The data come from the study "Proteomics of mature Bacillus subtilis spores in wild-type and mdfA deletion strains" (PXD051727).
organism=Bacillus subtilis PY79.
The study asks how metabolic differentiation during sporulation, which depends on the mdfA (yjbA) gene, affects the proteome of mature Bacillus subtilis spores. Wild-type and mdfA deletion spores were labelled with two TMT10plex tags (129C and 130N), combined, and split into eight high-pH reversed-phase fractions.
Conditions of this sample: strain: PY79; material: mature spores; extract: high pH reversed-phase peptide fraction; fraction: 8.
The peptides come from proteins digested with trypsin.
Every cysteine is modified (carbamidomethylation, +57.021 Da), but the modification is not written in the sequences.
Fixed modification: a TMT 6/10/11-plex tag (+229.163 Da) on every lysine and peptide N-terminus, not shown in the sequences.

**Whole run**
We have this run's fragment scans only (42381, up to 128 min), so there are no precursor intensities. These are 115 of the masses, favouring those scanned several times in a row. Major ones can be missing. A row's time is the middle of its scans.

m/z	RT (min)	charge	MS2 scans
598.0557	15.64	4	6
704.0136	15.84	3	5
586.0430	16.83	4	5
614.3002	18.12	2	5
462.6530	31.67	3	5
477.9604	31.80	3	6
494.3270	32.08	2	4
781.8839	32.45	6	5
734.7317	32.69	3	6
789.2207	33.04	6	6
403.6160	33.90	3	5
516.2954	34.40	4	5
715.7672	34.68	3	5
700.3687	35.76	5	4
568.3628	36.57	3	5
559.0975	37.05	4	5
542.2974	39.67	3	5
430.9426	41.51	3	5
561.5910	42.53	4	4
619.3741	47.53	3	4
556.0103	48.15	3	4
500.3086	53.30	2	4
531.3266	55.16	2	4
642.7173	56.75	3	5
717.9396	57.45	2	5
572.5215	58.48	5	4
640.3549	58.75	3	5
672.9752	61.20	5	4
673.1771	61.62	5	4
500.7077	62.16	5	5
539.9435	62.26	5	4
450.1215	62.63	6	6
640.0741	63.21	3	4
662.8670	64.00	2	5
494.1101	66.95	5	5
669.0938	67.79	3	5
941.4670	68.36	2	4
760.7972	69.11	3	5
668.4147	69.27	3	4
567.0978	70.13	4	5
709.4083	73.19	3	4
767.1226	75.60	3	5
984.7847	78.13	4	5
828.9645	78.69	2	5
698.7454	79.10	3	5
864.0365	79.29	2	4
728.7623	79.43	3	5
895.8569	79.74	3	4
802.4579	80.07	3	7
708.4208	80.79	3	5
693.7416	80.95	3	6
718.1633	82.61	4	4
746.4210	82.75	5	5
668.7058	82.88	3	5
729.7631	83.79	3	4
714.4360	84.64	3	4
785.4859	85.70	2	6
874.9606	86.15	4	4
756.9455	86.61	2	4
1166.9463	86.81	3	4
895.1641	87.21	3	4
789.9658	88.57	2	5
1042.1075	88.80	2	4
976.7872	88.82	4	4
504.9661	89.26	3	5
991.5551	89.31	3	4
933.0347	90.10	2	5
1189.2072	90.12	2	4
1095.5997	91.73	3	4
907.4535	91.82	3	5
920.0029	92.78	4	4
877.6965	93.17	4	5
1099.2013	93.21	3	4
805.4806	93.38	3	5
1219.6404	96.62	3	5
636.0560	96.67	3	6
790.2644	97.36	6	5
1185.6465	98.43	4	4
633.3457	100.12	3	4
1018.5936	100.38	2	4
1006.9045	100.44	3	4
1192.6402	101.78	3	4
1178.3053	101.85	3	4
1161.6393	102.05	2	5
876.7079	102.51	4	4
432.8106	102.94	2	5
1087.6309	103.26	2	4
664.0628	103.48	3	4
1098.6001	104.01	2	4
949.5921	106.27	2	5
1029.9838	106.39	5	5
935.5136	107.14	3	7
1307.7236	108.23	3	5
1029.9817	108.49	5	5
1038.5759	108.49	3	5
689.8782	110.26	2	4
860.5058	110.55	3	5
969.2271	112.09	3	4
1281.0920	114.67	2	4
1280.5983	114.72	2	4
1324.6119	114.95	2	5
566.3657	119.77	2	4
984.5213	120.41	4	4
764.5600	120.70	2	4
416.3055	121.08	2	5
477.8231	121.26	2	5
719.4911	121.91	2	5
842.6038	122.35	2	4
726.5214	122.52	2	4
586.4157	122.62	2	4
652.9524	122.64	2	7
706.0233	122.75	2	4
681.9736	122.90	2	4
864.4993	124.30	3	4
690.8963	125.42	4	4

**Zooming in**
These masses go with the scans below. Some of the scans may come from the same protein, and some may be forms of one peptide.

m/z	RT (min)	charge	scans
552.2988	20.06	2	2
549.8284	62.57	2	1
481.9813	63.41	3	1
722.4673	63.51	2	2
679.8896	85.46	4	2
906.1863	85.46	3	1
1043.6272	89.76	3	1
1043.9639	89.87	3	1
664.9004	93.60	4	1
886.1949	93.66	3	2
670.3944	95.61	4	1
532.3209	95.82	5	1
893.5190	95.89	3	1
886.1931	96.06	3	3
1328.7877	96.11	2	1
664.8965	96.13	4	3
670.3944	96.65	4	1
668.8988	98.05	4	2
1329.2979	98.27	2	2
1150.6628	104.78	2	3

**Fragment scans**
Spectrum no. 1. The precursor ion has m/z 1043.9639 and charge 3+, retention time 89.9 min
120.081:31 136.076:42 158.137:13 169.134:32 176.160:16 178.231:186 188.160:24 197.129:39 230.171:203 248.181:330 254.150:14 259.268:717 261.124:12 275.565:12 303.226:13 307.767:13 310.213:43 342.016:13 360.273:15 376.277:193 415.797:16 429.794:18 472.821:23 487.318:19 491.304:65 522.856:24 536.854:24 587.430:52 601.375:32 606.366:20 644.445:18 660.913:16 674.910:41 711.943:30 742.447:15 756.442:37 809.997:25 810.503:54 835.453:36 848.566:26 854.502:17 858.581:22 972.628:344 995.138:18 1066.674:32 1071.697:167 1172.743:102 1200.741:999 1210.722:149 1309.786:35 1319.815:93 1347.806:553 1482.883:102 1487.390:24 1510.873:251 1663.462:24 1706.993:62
Ions assigned:
y1 376.277
y2 491.304
y3 848.566
y5 1066.674
y7 1210.722
y8 1309.786
y9++ 711.943
y11++ 809.997
b1 587.430
b2 644.445
b4 858.581
b4++ 429.794
b5 972.628
b6 1071.697
b7 1200.741
b8 1347.806
b9 1510.873
b11 1706.993
a7 1172.743
a8 1319.815
a9 1482.883
internal PV-CO 169.134
internal PV 197.129
internal YP 261.124
internal PVL 310.213
immonium F 120.081
immonium Y 136.076
cleaved tag 230.171
y11++ M+1 810.503
Best candidate: KGTLNVEFYPVLVGSAFKN[Deamidated]K selected as M+1
Confidence: 90%
From: Elongation factor G (fusA, P80868)

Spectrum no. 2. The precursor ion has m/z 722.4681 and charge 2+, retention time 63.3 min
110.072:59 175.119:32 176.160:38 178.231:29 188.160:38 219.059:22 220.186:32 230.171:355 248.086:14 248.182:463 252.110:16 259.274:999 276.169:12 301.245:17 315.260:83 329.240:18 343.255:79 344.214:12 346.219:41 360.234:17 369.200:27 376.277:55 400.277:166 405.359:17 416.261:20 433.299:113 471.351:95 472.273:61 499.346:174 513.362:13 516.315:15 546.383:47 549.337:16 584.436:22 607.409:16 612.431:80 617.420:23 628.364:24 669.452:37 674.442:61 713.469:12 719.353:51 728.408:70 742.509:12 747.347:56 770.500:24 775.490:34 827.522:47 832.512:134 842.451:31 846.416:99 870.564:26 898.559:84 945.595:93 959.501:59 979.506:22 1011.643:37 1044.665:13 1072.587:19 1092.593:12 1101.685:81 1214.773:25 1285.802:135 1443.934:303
Ions assigned:
y1 376.277
y2 433.299
y3 546.383
y4 617.420
y5 674.442
y6 775.490
y7 832.512
y8 945.595
y9 1044.665
y10 1101.685
b1 343.255
b2 400.277
b3 499.346
b4 612.431
b5 669.452
b6 770.500
b7 827.522
b8 898.559
b9 1011.643
a1 315.260
a3 471.351
a4 584.436
a6 742.509
a8 870.564
precursor-H2O++ 713.469
precursor 1443.934
cleaved tag 230.171
Best candidate: IGVIGTGAIGK
Confidence: 99%
From: Inositol 2-dehydrogenase/D-chiro-inositol 3-dehydrogenase (iolG, P26935)

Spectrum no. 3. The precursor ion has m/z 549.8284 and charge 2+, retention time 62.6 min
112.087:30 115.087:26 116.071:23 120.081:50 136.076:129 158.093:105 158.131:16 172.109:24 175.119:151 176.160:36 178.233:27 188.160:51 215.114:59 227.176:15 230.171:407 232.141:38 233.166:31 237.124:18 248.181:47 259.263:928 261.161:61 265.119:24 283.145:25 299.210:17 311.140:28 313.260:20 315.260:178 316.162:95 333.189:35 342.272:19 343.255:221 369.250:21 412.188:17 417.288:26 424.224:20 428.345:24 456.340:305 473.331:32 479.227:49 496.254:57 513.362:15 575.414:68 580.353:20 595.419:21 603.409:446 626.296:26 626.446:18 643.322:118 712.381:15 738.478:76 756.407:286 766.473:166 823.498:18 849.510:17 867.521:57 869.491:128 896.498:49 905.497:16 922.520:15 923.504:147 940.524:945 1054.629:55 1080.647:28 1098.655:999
Ions assigned:
y1 175.119
y2 232.141
y3 333.189
y4 496.254
y5 643.322
y6 756.407
b1 343.255
b2 456.340
b3 603.409
b4 766.473
b5 867.521
y1-NH3 158.093
y2-NH3 215.114
y3-NH3 316.162
y4-NH3 479.227
y5-NH3 626.296
b5-H2O 849.510
a1 315.260
a2 428.345
a3 575.414
a4 738.478
precursor 1098.655
internal FYT 412.188
internal LFY 424.224
immonium R-NH3 112.087
immonium F 120.081
immonium Y 136.076
cleaved tag 230.171
Best candidate: ILFYTGR
Confidence: 99%
From: Elongation factor G (fusA, P80868)

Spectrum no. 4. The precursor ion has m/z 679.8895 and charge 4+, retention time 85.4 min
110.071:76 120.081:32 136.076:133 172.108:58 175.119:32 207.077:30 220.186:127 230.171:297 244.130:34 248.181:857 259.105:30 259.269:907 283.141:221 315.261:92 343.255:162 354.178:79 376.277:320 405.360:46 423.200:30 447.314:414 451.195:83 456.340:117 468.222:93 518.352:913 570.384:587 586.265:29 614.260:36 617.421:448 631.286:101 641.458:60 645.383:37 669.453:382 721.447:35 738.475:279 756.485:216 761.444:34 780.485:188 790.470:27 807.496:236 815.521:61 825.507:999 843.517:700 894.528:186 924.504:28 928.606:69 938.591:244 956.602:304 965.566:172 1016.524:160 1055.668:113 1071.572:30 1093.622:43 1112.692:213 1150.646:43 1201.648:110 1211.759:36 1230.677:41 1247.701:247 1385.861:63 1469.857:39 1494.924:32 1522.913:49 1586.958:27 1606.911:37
Ions assigned:
y1 376.277
y2 447.314
y3 518.352
y4 617.421
y5 780.485
y6 894.528
y7 965.566
y8 1093.622
y9 1150.646
y10 1247.701
b1 343.255
b2 456.340
b3 570.384
b4 669.453
b5 756.485
b6 843.517
b7 956.602
b8 1055.668
b9 1112.692
b10 1211.759
b13 1469.857
y10-NH3 1230.677
b5-H2O 738.475
b6-H2O 825.507
b7-H2O 938.591
b15-NH3 1606.911
a1 315.261
a4 641.458
a6 815.521
a7 928.606
internal GVS 244.130
internal SGN 259.105
internal PGQ 283.141
internal PGQA 354.178
internal PGQAN 468.222
internal PGQANY 631.286
immonium Y 136.076
cleaved tag 230.171
Best candidate: IINVSSIVGVSGNPGQANYVAAK
Confidence: 99%
From: 3-oxoacyl-[acyl-carrier-protein] reductase FabG (fabG, P51831)

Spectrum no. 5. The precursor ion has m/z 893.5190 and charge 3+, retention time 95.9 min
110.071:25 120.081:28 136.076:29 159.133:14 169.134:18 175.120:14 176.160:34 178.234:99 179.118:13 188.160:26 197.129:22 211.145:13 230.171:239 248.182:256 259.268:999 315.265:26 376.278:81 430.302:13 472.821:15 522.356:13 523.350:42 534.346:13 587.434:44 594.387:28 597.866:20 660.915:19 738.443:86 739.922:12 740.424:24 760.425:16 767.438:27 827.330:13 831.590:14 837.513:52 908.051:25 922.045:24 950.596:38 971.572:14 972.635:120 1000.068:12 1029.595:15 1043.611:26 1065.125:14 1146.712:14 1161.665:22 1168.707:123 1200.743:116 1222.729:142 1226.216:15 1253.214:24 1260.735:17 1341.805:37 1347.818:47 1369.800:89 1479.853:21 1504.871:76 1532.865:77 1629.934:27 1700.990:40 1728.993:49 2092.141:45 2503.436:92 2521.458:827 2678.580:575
Ions assigned:
y1 376.278
y2 523.350
y3 594.387
y5 738.443
y6 837.513
y7 950.596
y9 1146.712
y17 2092.141
b1 587.434
b5 972.635
b7 1222.729
b8 1369.800
b9 1532.865
b11 1728.993
a8 1341.805
a9 1504.871
a11 1700.990
precursor 2678.580
immonium F 120.081
immonium Y 136.076
cleaved tag 230.171
Best candidate: KGTLNVEFYPVLVGSAFK, carrying a sodium ion in place of a proton (+21.982 Da) at an undetermined site
Confidence: 90%
From: Elongation factor G (fusA, P80868)

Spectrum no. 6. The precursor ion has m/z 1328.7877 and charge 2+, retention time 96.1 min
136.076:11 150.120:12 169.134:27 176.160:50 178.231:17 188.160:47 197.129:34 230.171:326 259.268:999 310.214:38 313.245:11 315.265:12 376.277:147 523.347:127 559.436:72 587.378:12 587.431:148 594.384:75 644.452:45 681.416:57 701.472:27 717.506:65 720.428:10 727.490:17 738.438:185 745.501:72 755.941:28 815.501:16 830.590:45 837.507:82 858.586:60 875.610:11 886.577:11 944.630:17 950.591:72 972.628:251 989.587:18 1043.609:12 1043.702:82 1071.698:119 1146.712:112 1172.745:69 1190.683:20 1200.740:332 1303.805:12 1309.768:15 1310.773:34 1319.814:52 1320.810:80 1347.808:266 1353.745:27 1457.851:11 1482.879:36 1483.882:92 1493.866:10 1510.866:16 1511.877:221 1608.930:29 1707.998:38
Against scan 5, this peptide measures about 21.97 Da lighter. Recurring here: that scan's b5, y1, y2, y3, y5, y6, y7 and y9. Moved by the same mass: scan 5's b7 to 1200.740, b8 to 1347.808, b9 to 1510.866.
Ions assigned:
y1 376.277
y2 523.347
y3 594.384
y4 681.416
y5 738.438
y6 837.507
y7 950.591
y9 1146.712
y10 1309.768
b1 587.431
b2 644.452
b3 745.501
b4 858.586
b5 972.628
b6 1071.698
b7 1200.740
b8 1347.808
b9 1510.866
b9++ 755.941
y5-H2O 720.428
b3-H2O 727.490
a1 559.436
a3 717.506
a4 830.590
a5 944.630
a6 1043.702
a7 1172.745
a8 1319.814
a9 1482.879
internal PV-CO 169.134
internal PV 197.129
internal PVL 310.214
immonium Y 136.076
cleaved tag 230.171
a8 M+1 1320.810
Best candidate: KGTLNVEFYPVLVGSAFK
Confidence: 99%
From: Elongation factor G (fusA, P80868)

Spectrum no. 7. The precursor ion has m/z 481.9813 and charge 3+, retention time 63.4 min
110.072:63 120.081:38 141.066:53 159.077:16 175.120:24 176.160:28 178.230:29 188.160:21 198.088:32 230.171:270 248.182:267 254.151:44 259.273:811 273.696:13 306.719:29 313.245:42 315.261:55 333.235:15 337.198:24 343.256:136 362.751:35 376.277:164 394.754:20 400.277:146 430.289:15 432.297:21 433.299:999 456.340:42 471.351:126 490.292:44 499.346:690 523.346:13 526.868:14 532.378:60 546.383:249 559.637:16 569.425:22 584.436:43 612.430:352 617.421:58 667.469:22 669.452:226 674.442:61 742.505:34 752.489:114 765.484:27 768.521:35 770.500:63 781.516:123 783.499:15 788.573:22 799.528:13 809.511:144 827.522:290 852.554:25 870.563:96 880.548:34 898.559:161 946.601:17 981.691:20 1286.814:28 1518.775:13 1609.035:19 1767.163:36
Same neutral mass as scan 2, at another charge and at about the same time. Shared peaks include that scan's b6, b7, b8, y1, y2, y3, y4 and y5.
Ions assigned:
y1 376.277
y2 433.299
y3 546.383
y3++ 273.696
y4 617.421
y5 674.442
b1 343.256
b2 400.277
b3 499.346
b4 612.430
b5 669.452
b6 770.500
b7 827.522
b8 898.559
b6-H2O 752.489
b7-H2O 809.511
b8-H2O 880.548
a1 315.261
a3 471.351
a4 584.436
a6 742.505
a7 799.528
a8 870.563
internal GT-H2O 141.066
internal GT 159.077
cleaved tag 230.171
Best candidate: IGVIGTGAIGK
Confidence: 99%
From: Inositol 2-dehydrogenase/D-chiro-inositol 3-dehydrogenase (iolG, P26935)

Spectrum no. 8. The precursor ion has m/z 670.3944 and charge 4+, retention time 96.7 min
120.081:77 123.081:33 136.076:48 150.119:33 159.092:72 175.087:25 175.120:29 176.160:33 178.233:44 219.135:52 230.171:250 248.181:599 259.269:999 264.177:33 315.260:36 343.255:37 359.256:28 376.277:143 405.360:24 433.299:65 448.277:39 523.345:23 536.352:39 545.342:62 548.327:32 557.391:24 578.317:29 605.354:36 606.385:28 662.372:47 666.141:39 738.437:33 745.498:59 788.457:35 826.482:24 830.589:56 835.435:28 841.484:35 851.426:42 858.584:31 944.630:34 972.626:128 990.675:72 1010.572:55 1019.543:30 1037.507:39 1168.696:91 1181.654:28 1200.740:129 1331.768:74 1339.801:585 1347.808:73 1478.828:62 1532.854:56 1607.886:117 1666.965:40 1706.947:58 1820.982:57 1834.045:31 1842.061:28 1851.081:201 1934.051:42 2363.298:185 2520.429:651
Ions assigned: none made
Best candidate: unknown

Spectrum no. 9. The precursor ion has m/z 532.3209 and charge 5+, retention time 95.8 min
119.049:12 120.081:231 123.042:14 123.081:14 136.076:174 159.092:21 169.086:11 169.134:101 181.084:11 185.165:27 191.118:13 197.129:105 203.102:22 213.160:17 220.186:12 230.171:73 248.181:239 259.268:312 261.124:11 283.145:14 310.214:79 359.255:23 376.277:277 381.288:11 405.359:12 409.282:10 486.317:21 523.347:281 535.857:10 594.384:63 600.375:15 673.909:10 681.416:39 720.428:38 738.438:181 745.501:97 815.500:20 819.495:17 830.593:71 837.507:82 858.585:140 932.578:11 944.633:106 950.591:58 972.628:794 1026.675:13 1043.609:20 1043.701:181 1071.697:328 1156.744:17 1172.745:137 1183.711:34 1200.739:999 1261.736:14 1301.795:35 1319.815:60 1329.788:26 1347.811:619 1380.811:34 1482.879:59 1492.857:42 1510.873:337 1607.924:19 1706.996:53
Ions assigned:
y1 376.277
y2 523.347
y3 594.384
y4 681.416
y5 738.438
y6 837.507
y7 950.591
b3 745.501
b4 858.585
b5 972.628
b6 1071.697
b7 1200.739
b8 1347.811
b9 1510.873
b10 1607.924
b11 1706.996
y1-NH3 359.255
y5-H2O 720.428
y6-H2O 819.495
y7-H2O 932.578
b7-NH3 1183.711
b8-H2O 1329.788
b9-H2O 1492.857
a4 830.593
a5 944.633
a6 1043.701
a7 1172.745
a8 1319.815
a9 1482.879
internal PV-CO 169.134
internal VL-CO 185.165
internal PV 197.129
internal VL 213.160
internal YP 261.124
internal PVL 310.214
internal PVLV 409.282
immonium F 120.081
immonium Y 136.076
cleaved tag 230.171
Best candidate: KGTLNVEFYPVLVGSAFK selected as M+1
Confidence: 99%
From: Elongation factor G (fusA, P80868)

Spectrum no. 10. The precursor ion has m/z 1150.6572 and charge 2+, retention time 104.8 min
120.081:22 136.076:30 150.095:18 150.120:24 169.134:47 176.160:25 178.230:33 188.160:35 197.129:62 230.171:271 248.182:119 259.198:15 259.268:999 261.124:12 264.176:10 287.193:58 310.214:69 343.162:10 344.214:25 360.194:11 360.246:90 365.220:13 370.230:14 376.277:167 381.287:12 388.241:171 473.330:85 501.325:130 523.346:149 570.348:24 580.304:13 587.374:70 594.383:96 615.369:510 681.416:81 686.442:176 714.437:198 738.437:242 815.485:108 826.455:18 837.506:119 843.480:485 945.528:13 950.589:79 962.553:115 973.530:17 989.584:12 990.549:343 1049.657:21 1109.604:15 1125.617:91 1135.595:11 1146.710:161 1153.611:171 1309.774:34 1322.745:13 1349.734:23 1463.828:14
Ions assigned:
y1 376.277
y2 523.346
y3 594.383
y4 681.416
y5 738.437
y6 837.506
y7 950.589
y8 1049.657
y9 1146.710
y10 1309.774
b1 287.193
b2 388.241
b3 501.325
b4 615.369
b5 714.437
b6 843.480
b7 990.549
b8 1153.611
b10 1349.734
b2-H2O 370.230
b6-NH3 826.455
b7-NH3 973.530
b8-H2O 1135.595
a1 259.198
a2 360.246
a3 473.330
a4 587.374
a5 686.442
a6 815.485
a7 962.553
a8 1125.617
internal PV-CO 169.134
internal PV 197.129
internal YP 261.124
internal PVL 310.214
internal NVE 343.162
internal YPV 360.194
immonium F 120.081
immonium Y 136.076
cleaved tag 230.171
Best candidate: GTLNVEFYPVLVGSAFK selected as M+1
Confidence: 99%
From: Elongation factor G (fusA, P80868)

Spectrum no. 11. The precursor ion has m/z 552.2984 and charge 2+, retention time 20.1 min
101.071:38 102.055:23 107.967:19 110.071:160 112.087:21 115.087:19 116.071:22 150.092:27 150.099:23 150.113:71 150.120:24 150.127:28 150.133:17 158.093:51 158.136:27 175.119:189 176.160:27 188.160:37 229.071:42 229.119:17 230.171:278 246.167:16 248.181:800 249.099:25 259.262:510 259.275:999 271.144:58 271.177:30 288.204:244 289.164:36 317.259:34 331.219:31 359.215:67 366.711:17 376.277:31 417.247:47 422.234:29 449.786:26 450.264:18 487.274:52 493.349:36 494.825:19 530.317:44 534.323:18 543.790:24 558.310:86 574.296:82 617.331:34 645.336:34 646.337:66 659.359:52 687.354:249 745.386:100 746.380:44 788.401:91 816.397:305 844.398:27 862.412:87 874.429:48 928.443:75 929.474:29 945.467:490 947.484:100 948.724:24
Ions assigned:
y1 175.119
y2 288.204
y3 417.247
y5 617.331
y6 745.386
b1 359.215
b2 487.274
b3 558.310
b4 687.354
b5 816.397
b6 929.474
y1-NH3 158.093
y2-NH3 271.177
a1 331.219
a3 530.317
a4 659.359
a5 788.401
precursor-NH3++ 543.790
immonium Q 101.071
immonium E 102.055
immonium R-NH3 112.087
cleaved tag 230.171
Best candidate: EQAEELR
Confidence: 99%
From: Elongation factor G (fusA, P80868)

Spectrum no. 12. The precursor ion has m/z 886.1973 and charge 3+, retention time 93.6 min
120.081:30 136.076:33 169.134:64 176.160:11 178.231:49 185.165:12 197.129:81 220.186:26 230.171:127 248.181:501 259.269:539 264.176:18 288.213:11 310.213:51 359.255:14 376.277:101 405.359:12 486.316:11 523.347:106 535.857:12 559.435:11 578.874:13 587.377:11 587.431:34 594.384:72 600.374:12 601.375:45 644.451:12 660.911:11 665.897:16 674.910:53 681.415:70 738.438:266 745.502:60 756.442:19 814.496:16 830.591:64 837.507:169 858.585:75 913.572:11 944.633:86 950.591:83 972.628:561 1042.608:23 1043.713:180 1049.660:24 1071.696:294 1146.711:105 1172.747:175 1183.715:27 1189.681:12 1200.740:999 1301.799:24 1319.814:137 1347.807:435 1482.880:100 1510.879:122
Same neutral mass as scan 6, in a different charge state, but 2 min earlier. Recurring here: that scan's y1, y2, y3, y4, y5, y6, y7 and y9.
Ions assigned:
y1 376.277
y2 523.347
y3 594.384
y4 681.415
y5 738.438
y6 837.507
y7 950.591
y8 1049.660
y9 1146.711
b1 587.431
b2 644.451
b3 745.502
b4 858.585
b5 972.628
b6 1071.696
b7 1200.740
b8 1347.807
b9 1510.879
b7-NH3 1183.715
b8-NH3++ 665.897
a1 559.435
a4 830.591
a5 944.633
a7 1172.747
a8 1319.814
a9 1482.880
internal PV-CO 169.134
internal PV 197.129
internal PVL 310.213
immonium F 120.081
immonium Y 136.076
cleaved tag 230.171
Best candidate: KGTLNVEFYPVLVGSAFK
Confidence: 99%
From: Elongation factor G (fusA, P80868)

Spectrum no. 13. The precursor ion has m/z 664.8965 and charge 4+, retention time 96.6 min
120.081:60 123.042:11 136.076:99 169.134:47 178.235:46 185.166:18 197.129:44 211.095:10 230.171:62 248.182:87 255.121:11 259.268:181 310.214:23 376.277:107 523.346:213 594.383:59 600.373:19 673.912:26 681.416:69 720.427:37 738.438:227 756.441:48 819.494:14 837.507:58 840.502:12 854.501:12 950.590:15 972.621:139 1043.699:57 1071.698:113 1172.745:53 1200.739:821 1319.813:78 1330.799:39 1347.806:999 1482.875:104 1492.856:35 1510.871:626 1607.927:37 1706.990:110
Same neutral mass as scan 6, at another charge and at about the same time. The peaks in common include that scan's b9, y1, y2, y3, y4, y5, y6 and y7.
Ions assigned:
y1 376.277
y2 523.346
y3 594.383
y4 681.416
y5 738.438
y6 837.507
y7 950.590
b5 972.621
b6 1071.698
b7 1200.739
b8 1347.806
b9 1510.871
b10 1607.927
b11 1706.990
y5-H2O 720.427
y6-H2O 819.494
b9-H2O 1492.856
a6 1043.699
a7 1172.745
a8 1319.813
a9 1482.875
internal PV-CO 169.134
internal PV 197.129
internal PVL 310.214
immonium F 120.081
immonium Y 136.076
cleaved tag 230.171
Best candidate: KGTLNVEFYPVLVGSAFK
Confidence: 99%
From: Elongation factor G (fusA, P80868)

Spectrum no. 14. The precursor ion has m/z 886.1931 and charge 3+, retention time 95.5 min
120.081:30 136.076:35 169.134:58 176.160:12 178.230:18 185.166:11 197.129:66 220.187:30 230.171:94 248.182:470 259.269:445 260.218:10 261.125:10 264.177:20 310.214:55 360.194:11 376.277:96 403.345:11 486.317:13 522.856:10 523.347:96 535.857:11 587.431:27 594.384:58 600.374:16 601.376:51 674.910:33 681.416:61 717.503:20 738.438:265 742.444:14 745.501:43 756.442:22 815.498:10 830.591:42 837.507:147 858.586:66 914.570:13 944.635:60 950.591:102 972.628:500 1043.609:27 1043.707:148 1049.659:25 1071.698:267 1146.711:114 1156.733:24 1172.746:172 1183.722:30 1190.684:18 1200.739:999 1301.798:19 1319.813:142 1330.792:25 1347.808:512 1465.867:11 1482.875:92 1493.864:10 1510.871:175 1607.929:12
The same neutral mass as scan 13, at another charge. The peaks in common include scan 13's b10, y1, y2, y3, y4, y5, y6 and y7.
Ions assigned:
y1 376.277
y2 523.347
y3 594.384
y4 681.416
y5 738.438
y6 837.507
y7 950.591
y8 1049.659
y9 1146.711
b1 587.431
b3 745.501
b4 858.586
b5 972.628
b6 1071.698
b7 1200.739
b8 1347.808
b9 1510.871
b10 1607.929
b7-NH3 1183.722
b8-NH3 1330.792
a3 717.503
a4 830.591
a5 944.635
a6 1043.707
a7 1172.746
a8 1319.813
a9 1482.875
internal PV-CO 169.134
internal PV 197.129
internal YP 261.125
internal PVL 310.214
internal YPV 360.194
immonium F 120.081
immonium Y 136.076
cleaved tag 230.171
Best candidate: KGTLNVEFYPVLVGSAFK
Confidence: 99%
From: Elongation factor G (fusA, P80868)

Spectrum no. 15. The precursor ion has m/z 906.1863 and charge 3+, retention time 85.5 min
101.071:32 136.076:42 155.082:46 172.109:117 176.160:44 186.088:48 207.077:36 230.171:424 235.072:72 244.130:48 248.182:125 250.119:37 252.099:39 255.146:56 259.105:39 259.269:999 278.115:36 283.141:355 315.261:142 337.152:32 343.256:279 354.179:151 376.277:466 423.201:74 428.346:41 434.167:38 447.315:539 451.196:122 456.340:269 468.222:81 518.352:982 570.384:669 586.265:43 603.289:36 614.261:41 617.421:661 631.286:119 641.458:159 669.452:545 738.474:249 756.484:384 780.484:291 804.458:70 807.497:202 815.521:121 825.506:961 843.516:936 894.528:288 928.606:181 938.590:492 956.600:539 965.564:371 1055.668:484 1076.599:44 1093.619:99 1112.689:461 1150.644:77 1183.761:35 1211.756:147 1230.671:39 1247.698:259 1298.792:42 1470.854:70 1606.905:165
Same neutral mass as scan 4, at another charge and at about the same time. Shared peaks include that scan's y3, y4, y5, y6, y7, y8, y9 and y10.
Ions assigned:
y1 376.277
y2 447.315
y3 518.352
y4 617.421
y5 780.484
y6 894.528
y7 965.564
y8 1093.619
y9 1150.644
y10 1247.698
b1 343.256
b2 456.340
b3 570.384
b4 669.452
b5 756.484
b6 843.516
b7 956.600
b8 1055.668
b9 1112.689
b10 1211.756
b11 1298.792
y8-NH3 1076.599
y10-NH3 1230.671
b5-H2O 738.474
b6-H2O 825.506
b7-H2O 938.590
b15-NH3 1606.905
a1 315.261
a2 428.346
a4 641.458
a6 815.521
a7 928.606
a10 1183.761
internal PG 155.082
internal GQ 186.088
internal GVS 244.130
internal NY-CO 250.119
internal SGN 259.105
internal NY 278.115
internal PGQ 283.141
internal PGQA 354.179
internal PGQAN 468.222
internal PGQANY 631.286
immonium Q 101.071
immonium Y 136.076
cleaved tag 230.171
Best candidate: IINVSSIVGVSGNPGQANYVAAK
Confidence: 99%
From: 3-oxoacyl-[acyl-carrier-protein] reductase FabG (fabG, P51831)

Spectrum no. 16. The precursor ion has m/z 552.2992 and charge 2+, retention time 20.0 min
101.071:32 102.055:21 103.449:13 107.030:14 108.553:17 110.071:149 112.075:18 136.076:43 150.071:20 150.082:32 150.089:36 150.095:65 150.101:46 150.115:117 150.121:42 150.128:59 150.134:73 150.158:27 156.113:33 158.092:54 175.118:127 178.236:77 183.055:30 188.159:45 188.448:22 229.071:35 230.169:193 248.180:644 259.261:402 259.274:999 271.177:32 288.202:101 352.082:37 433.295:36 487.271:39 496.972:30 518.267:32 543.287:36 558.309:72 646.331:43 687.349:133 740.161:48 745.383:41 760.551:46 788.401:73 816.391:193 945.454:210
The same precursor as scan 11 and at about the same time. The peaks in common include that scan's b2, b3, b4, b5, y1, y2 and y6.
Ions assigned:
y1 175.118
y2 288.202
y6 745.383
b2 487.271
b3 558.309
b4 687.349
b5 816.391
y1-NH3 158.092
y2-NH3 271.177
a5 788.401
precursor-H2O++ 543.287
immonium Q 101.071
immonium E 102.055
cleaved tag 230.169
Best candidate: EQAEELR
Confidence: 99%
From: Elongation factor G (fusA, P80868)

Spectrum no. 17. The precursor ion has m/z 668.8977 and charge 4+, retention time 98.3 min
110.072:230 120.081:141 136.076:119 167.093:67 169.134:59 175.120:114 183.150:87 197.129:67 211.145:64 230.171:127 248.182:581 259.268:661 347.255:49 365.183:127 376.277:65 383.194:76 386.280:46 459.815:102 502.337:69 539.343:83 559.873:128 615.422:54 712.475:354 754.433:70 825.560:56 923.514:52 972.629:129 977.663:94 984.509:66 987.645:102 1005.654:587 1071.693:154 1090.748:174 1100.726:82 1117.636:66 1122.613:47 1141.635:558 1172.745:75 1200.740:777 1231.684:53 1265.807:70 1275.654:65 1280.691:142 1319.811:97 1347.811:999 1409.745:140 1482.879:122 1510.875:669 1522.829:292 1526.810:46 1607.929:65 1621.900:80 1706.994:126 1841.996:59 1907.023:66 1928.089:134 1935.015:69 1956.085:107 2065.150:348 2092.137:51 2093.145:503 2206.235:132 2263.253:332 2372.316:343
Ions assigned: none made
Best candidate: none found

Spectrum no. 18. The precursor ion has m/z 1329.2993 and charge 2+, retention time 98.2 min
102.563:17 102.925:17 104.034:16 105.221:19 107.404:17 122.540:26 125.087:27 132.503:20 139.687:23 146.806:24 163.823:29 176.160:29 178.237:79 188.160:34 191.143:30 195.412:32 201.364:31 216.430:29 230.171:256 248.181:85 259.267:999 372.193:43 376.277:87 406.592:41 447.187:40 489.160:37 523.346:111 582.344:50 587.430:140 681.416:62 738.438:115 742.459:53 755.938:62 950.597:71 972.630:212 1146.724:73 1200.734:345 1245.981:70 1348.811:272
Ions assigned:
y1 376.277
y2 523.346
y4 681.416
y5 738.438
y7 950.597
y9 1146.724
b1 587.430
b5 972.630
b7 1200.734
b9++ 755.938
cleaved tag 230.171
Best candidate: KGTLNVEFYPVLVGSAFK selected as M+1
Confidence: 90%
From: Elongation factor G (fusA, P80868)

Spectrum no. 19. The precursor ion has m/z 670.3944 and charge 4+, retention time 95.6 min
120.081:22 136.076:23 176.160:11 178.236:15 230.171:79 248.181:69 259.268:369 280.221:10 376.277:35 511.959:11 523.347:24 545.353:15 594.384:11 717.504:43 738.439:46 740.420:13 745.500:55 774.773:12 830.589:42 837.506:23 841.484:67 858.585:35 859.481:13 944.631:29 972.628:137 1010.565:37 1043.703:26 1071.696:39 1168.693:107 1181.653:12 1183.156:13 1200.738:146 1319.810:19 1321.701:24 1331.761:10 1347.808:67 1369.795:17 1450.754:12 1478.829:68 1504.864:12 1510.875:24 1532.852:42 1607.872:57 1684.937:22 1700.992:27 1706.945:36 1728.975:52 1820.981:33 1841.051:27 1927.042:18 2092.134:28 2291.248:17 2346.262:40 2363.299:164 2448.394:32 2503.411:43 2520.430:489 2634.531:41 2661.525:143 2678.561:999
The same neutral mass and time as scan 5, whose b8, b9, b11, y2, y3, y5, y6 and y17 recur. So this is probably the same peptide, though this scan can't settle it alone.
Ions assigned: none made
Best candidate: no confident match

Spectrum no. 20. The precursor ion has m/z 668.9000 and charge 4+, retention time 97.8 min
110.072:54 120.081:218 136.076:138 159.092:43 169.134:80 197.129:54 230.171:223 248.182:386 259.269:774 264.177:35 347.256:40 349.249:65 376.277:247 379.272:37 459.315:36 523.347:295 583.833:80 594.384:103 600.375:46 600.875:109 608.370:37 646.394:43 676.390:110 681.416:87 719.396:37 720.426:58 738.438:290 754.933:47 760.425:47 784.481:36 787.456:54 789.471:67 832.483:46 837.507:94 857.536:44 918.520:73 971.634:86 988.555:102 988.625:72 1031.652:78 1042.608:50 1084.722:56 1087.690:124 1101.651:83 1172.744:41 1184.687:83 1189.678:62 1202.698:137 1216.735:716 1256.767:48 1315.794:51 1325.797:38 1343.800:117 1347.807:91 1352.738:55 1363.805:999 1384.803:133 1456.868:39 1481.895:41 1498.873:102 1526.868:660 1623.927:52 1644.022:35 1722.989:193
Ions assigned: none made
Best candidate: unidentified

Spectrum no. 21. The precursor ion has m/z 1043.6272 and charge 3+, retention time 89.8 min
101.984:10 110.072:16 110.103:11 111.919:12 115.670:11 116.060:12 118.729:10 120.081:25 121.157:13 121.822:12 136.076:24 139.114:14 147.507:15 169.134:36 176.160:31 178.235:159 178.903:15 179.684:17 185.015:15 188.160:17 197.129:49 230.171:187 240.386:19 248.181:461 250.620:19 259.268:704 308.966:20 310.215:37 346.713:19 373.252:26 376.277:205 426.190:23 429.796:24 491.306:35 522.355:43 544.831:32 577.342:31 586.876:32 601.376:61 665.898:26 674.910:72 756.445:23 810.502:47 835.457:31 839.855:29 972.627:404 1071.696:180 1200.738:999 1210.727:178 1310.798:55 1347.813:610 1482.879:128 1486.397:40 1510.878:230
Relative to scan 12, this peptide measures about 472.29 Da heavier. The peaks in common include that scan's b5, b6, b7, b8, b9 and y1. Moved by the same mass: that scan's y5 to 1210.727 (y7 here).
Ions assigned:
y1 376.277
y2 491.306
y6++ 577.342
y7 1210.727
b3++ 373.252
b4++ 429.796
b5 972.627
b6 1071.696
b7 1200.738
b8 1347.813
b9 1510.878
b8-NH3++ 665.898
b18-H2O++ 1310.798
a9 1482.879
internal PV-CO 169.134
internal PV 197.129
internal PVL 310.215
immonium F 120.081
immonium Y 136.076
cleaved tag 230.171
Best candidate: KGTLNVEFYPVLVGSAFKN[Deamidated]K
Confidence: 90%
From: Elongation factor G (fusA, P80868)

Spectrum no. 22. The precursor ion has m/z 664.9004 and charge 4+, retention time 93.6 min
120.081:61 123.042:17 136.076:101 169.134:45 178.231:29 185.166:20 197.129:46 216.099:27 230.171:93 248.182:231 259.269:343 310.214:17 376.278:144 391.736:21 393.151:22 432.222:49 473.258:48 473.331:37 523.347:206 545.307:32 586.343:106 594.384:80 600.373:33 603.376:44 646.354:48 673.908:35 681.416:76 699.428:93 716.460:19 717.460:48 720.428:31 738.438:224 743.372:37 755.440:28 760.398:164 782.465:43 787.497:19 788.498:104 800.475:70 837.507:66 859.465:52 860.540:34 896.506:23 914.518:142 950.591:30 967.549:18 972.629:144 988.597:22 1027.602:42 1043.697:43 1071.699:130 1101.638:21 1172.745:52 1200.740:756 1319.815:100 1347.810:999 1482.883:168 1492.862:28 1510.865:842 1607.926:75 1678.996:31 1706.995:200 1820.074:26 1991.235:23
Same neutral mass as scan 12, at another charge and at about the same time. Shared peaks include that scan's b9, y1, y2, y3, y4, y5, y6 and y7.
Ions assigned:
y1 376.278
y2 523.347
y3 594.384
y4 681.416
y5 738.438
y6 837.507
y7 950.591
b5 972.629
b6 1071.699
b7 1200.740
b8 1347.810
b9 1510.865
b10 1607.926
b11 1706.995
b12 1820.074
b14++ 988.597
y5-H2O 720.428
b9-H2O 1492.862
a6 1043.697
a7 1172.745
a8 1319.815
a9 1482.883
a11 1678.996
internal PV-CO 169.134
internal PV 197.129
internal GSA 216.099
internal PVL 310.214
immonium F 120.081
immonium Y 136.076
cleaved tag 230.171
Best candidate: KGTLNVEFYPVLVGSAFK
Confidence: 99%
From: Elongation factor G (fusA, P80868)

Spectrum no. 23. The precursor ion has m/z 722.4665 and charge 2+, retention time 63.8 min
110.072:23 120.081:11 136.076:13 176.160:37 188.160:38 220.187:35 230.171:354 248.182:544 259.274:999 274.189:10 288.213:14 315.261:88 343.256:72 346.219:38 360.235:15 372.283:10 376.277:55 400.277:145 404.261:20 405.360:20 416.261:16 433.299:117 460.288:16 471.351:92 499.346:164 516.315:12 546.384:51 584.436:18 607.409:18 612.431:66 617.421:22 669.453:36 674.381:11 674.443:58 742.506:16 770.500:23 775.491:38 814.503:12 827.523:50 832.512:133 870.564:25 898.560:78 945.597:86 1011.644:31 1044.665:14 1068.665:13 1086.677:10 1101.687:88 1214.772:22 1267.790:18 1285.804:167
The same precursor as scan 2. Shared peaks include that scan's y3, y4, y5, y6, y7, y8, y9 and y10.
Ions assigned:
y1 376.277
y2 433.299
y3 546.384
y4 617.421
y5 674.443
y6 775.491
y7 832.512
y8 945.597
y9 1044.665
y10 1101.687
b1 343.256
b2 400.277
b3 499.346
b4 612.431
b5 669.453
b6 770.500
b7 827.523
b8 898.560
b9 1011.644
b10 1068.665
y7-H2O 814.503
a1 315.261
a2 372.283
a3 471.351
a4 584.436
a6 742.506
a8 870.564
cleaved tag 230.171
Best candidate: IGVIGTGAIGK
Confidence: 99%
From: Inositol 2-dehydrogenase/D-chiro-inositol 3-dehydrogenase (iolG, P26935)

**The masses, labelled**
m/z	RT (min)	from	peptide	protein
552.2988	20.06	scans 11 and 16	EQAEELR	fusA
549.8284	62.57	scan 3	ILFYTGR	fusA
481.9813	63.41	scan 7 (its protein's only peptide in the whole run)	IGVIGTGAIGK	iolG (rests on one peptide)
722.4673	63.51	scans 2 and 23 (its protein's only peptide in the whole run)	IGVIGTGAIGK	iolG (rests on one peptide)
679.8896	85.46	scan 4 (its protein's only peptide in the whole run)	IINVSSIVGVSGNPGQANYVAAK	fabG (rests on one peptide)
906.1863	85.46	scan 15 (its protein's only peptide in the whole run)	IINVSSIVGVSGNPGQANYVAAK	fabG (rests on one peptide)
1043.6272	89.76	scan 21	KGTLNVEFYPVLVGSAFKN[Deamidated]K	fusA
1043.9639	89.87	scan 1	KGTLNVEFYPVLVGSAFKN[Deamidated]K selected as M+1	fusA
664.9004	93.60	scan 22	KGTLNVEFYPVLVGSAFK	fusA
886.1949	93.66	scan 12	KGTLNVEFYPVLVGSAFK	fusA
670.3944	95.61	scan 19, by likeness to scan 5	KGTLNVEFYPVLVGSAFK with a sodium ion in place of a proton (+21.982 Da); the site is not settled	fusA
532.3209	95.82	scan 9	KGTLNVEFYPVLVGSAFK selected as M+1	fusA
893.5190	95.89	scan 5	KGTLNVEFYPVLVGSAFK, carrying a sodium ion in place of a proton (+21.982 Da) at an undetermined site	fusA
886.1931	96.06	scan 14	KGTLNVEFYPVLVGSAFK	fusA
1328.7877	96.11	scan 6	KGTLNVEFYPVLVGSAFK	fusA
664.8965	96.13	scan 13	KGTLNVEFYPVLVGSAFK	fusA
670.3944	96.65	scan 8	not assigned	-
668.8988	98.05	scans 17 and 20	not assigned	-
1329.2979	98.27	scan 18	KGTLNVEFYPVLVGSAFK selected as M+1	fusA
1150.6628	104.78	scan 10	GTLNVEFYPVLVGSAFK selected as M+1	fusA

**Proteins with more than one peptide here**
- Scans 1, 3, 5, 6, 9, 10, 11, 12, 13, 14, 16, 18, 21 and 22: 5 peptides of Elongation factor G (fusA, P80868). These scans cover residues 30-36, 205-211 and 246-265 of its 692 residues.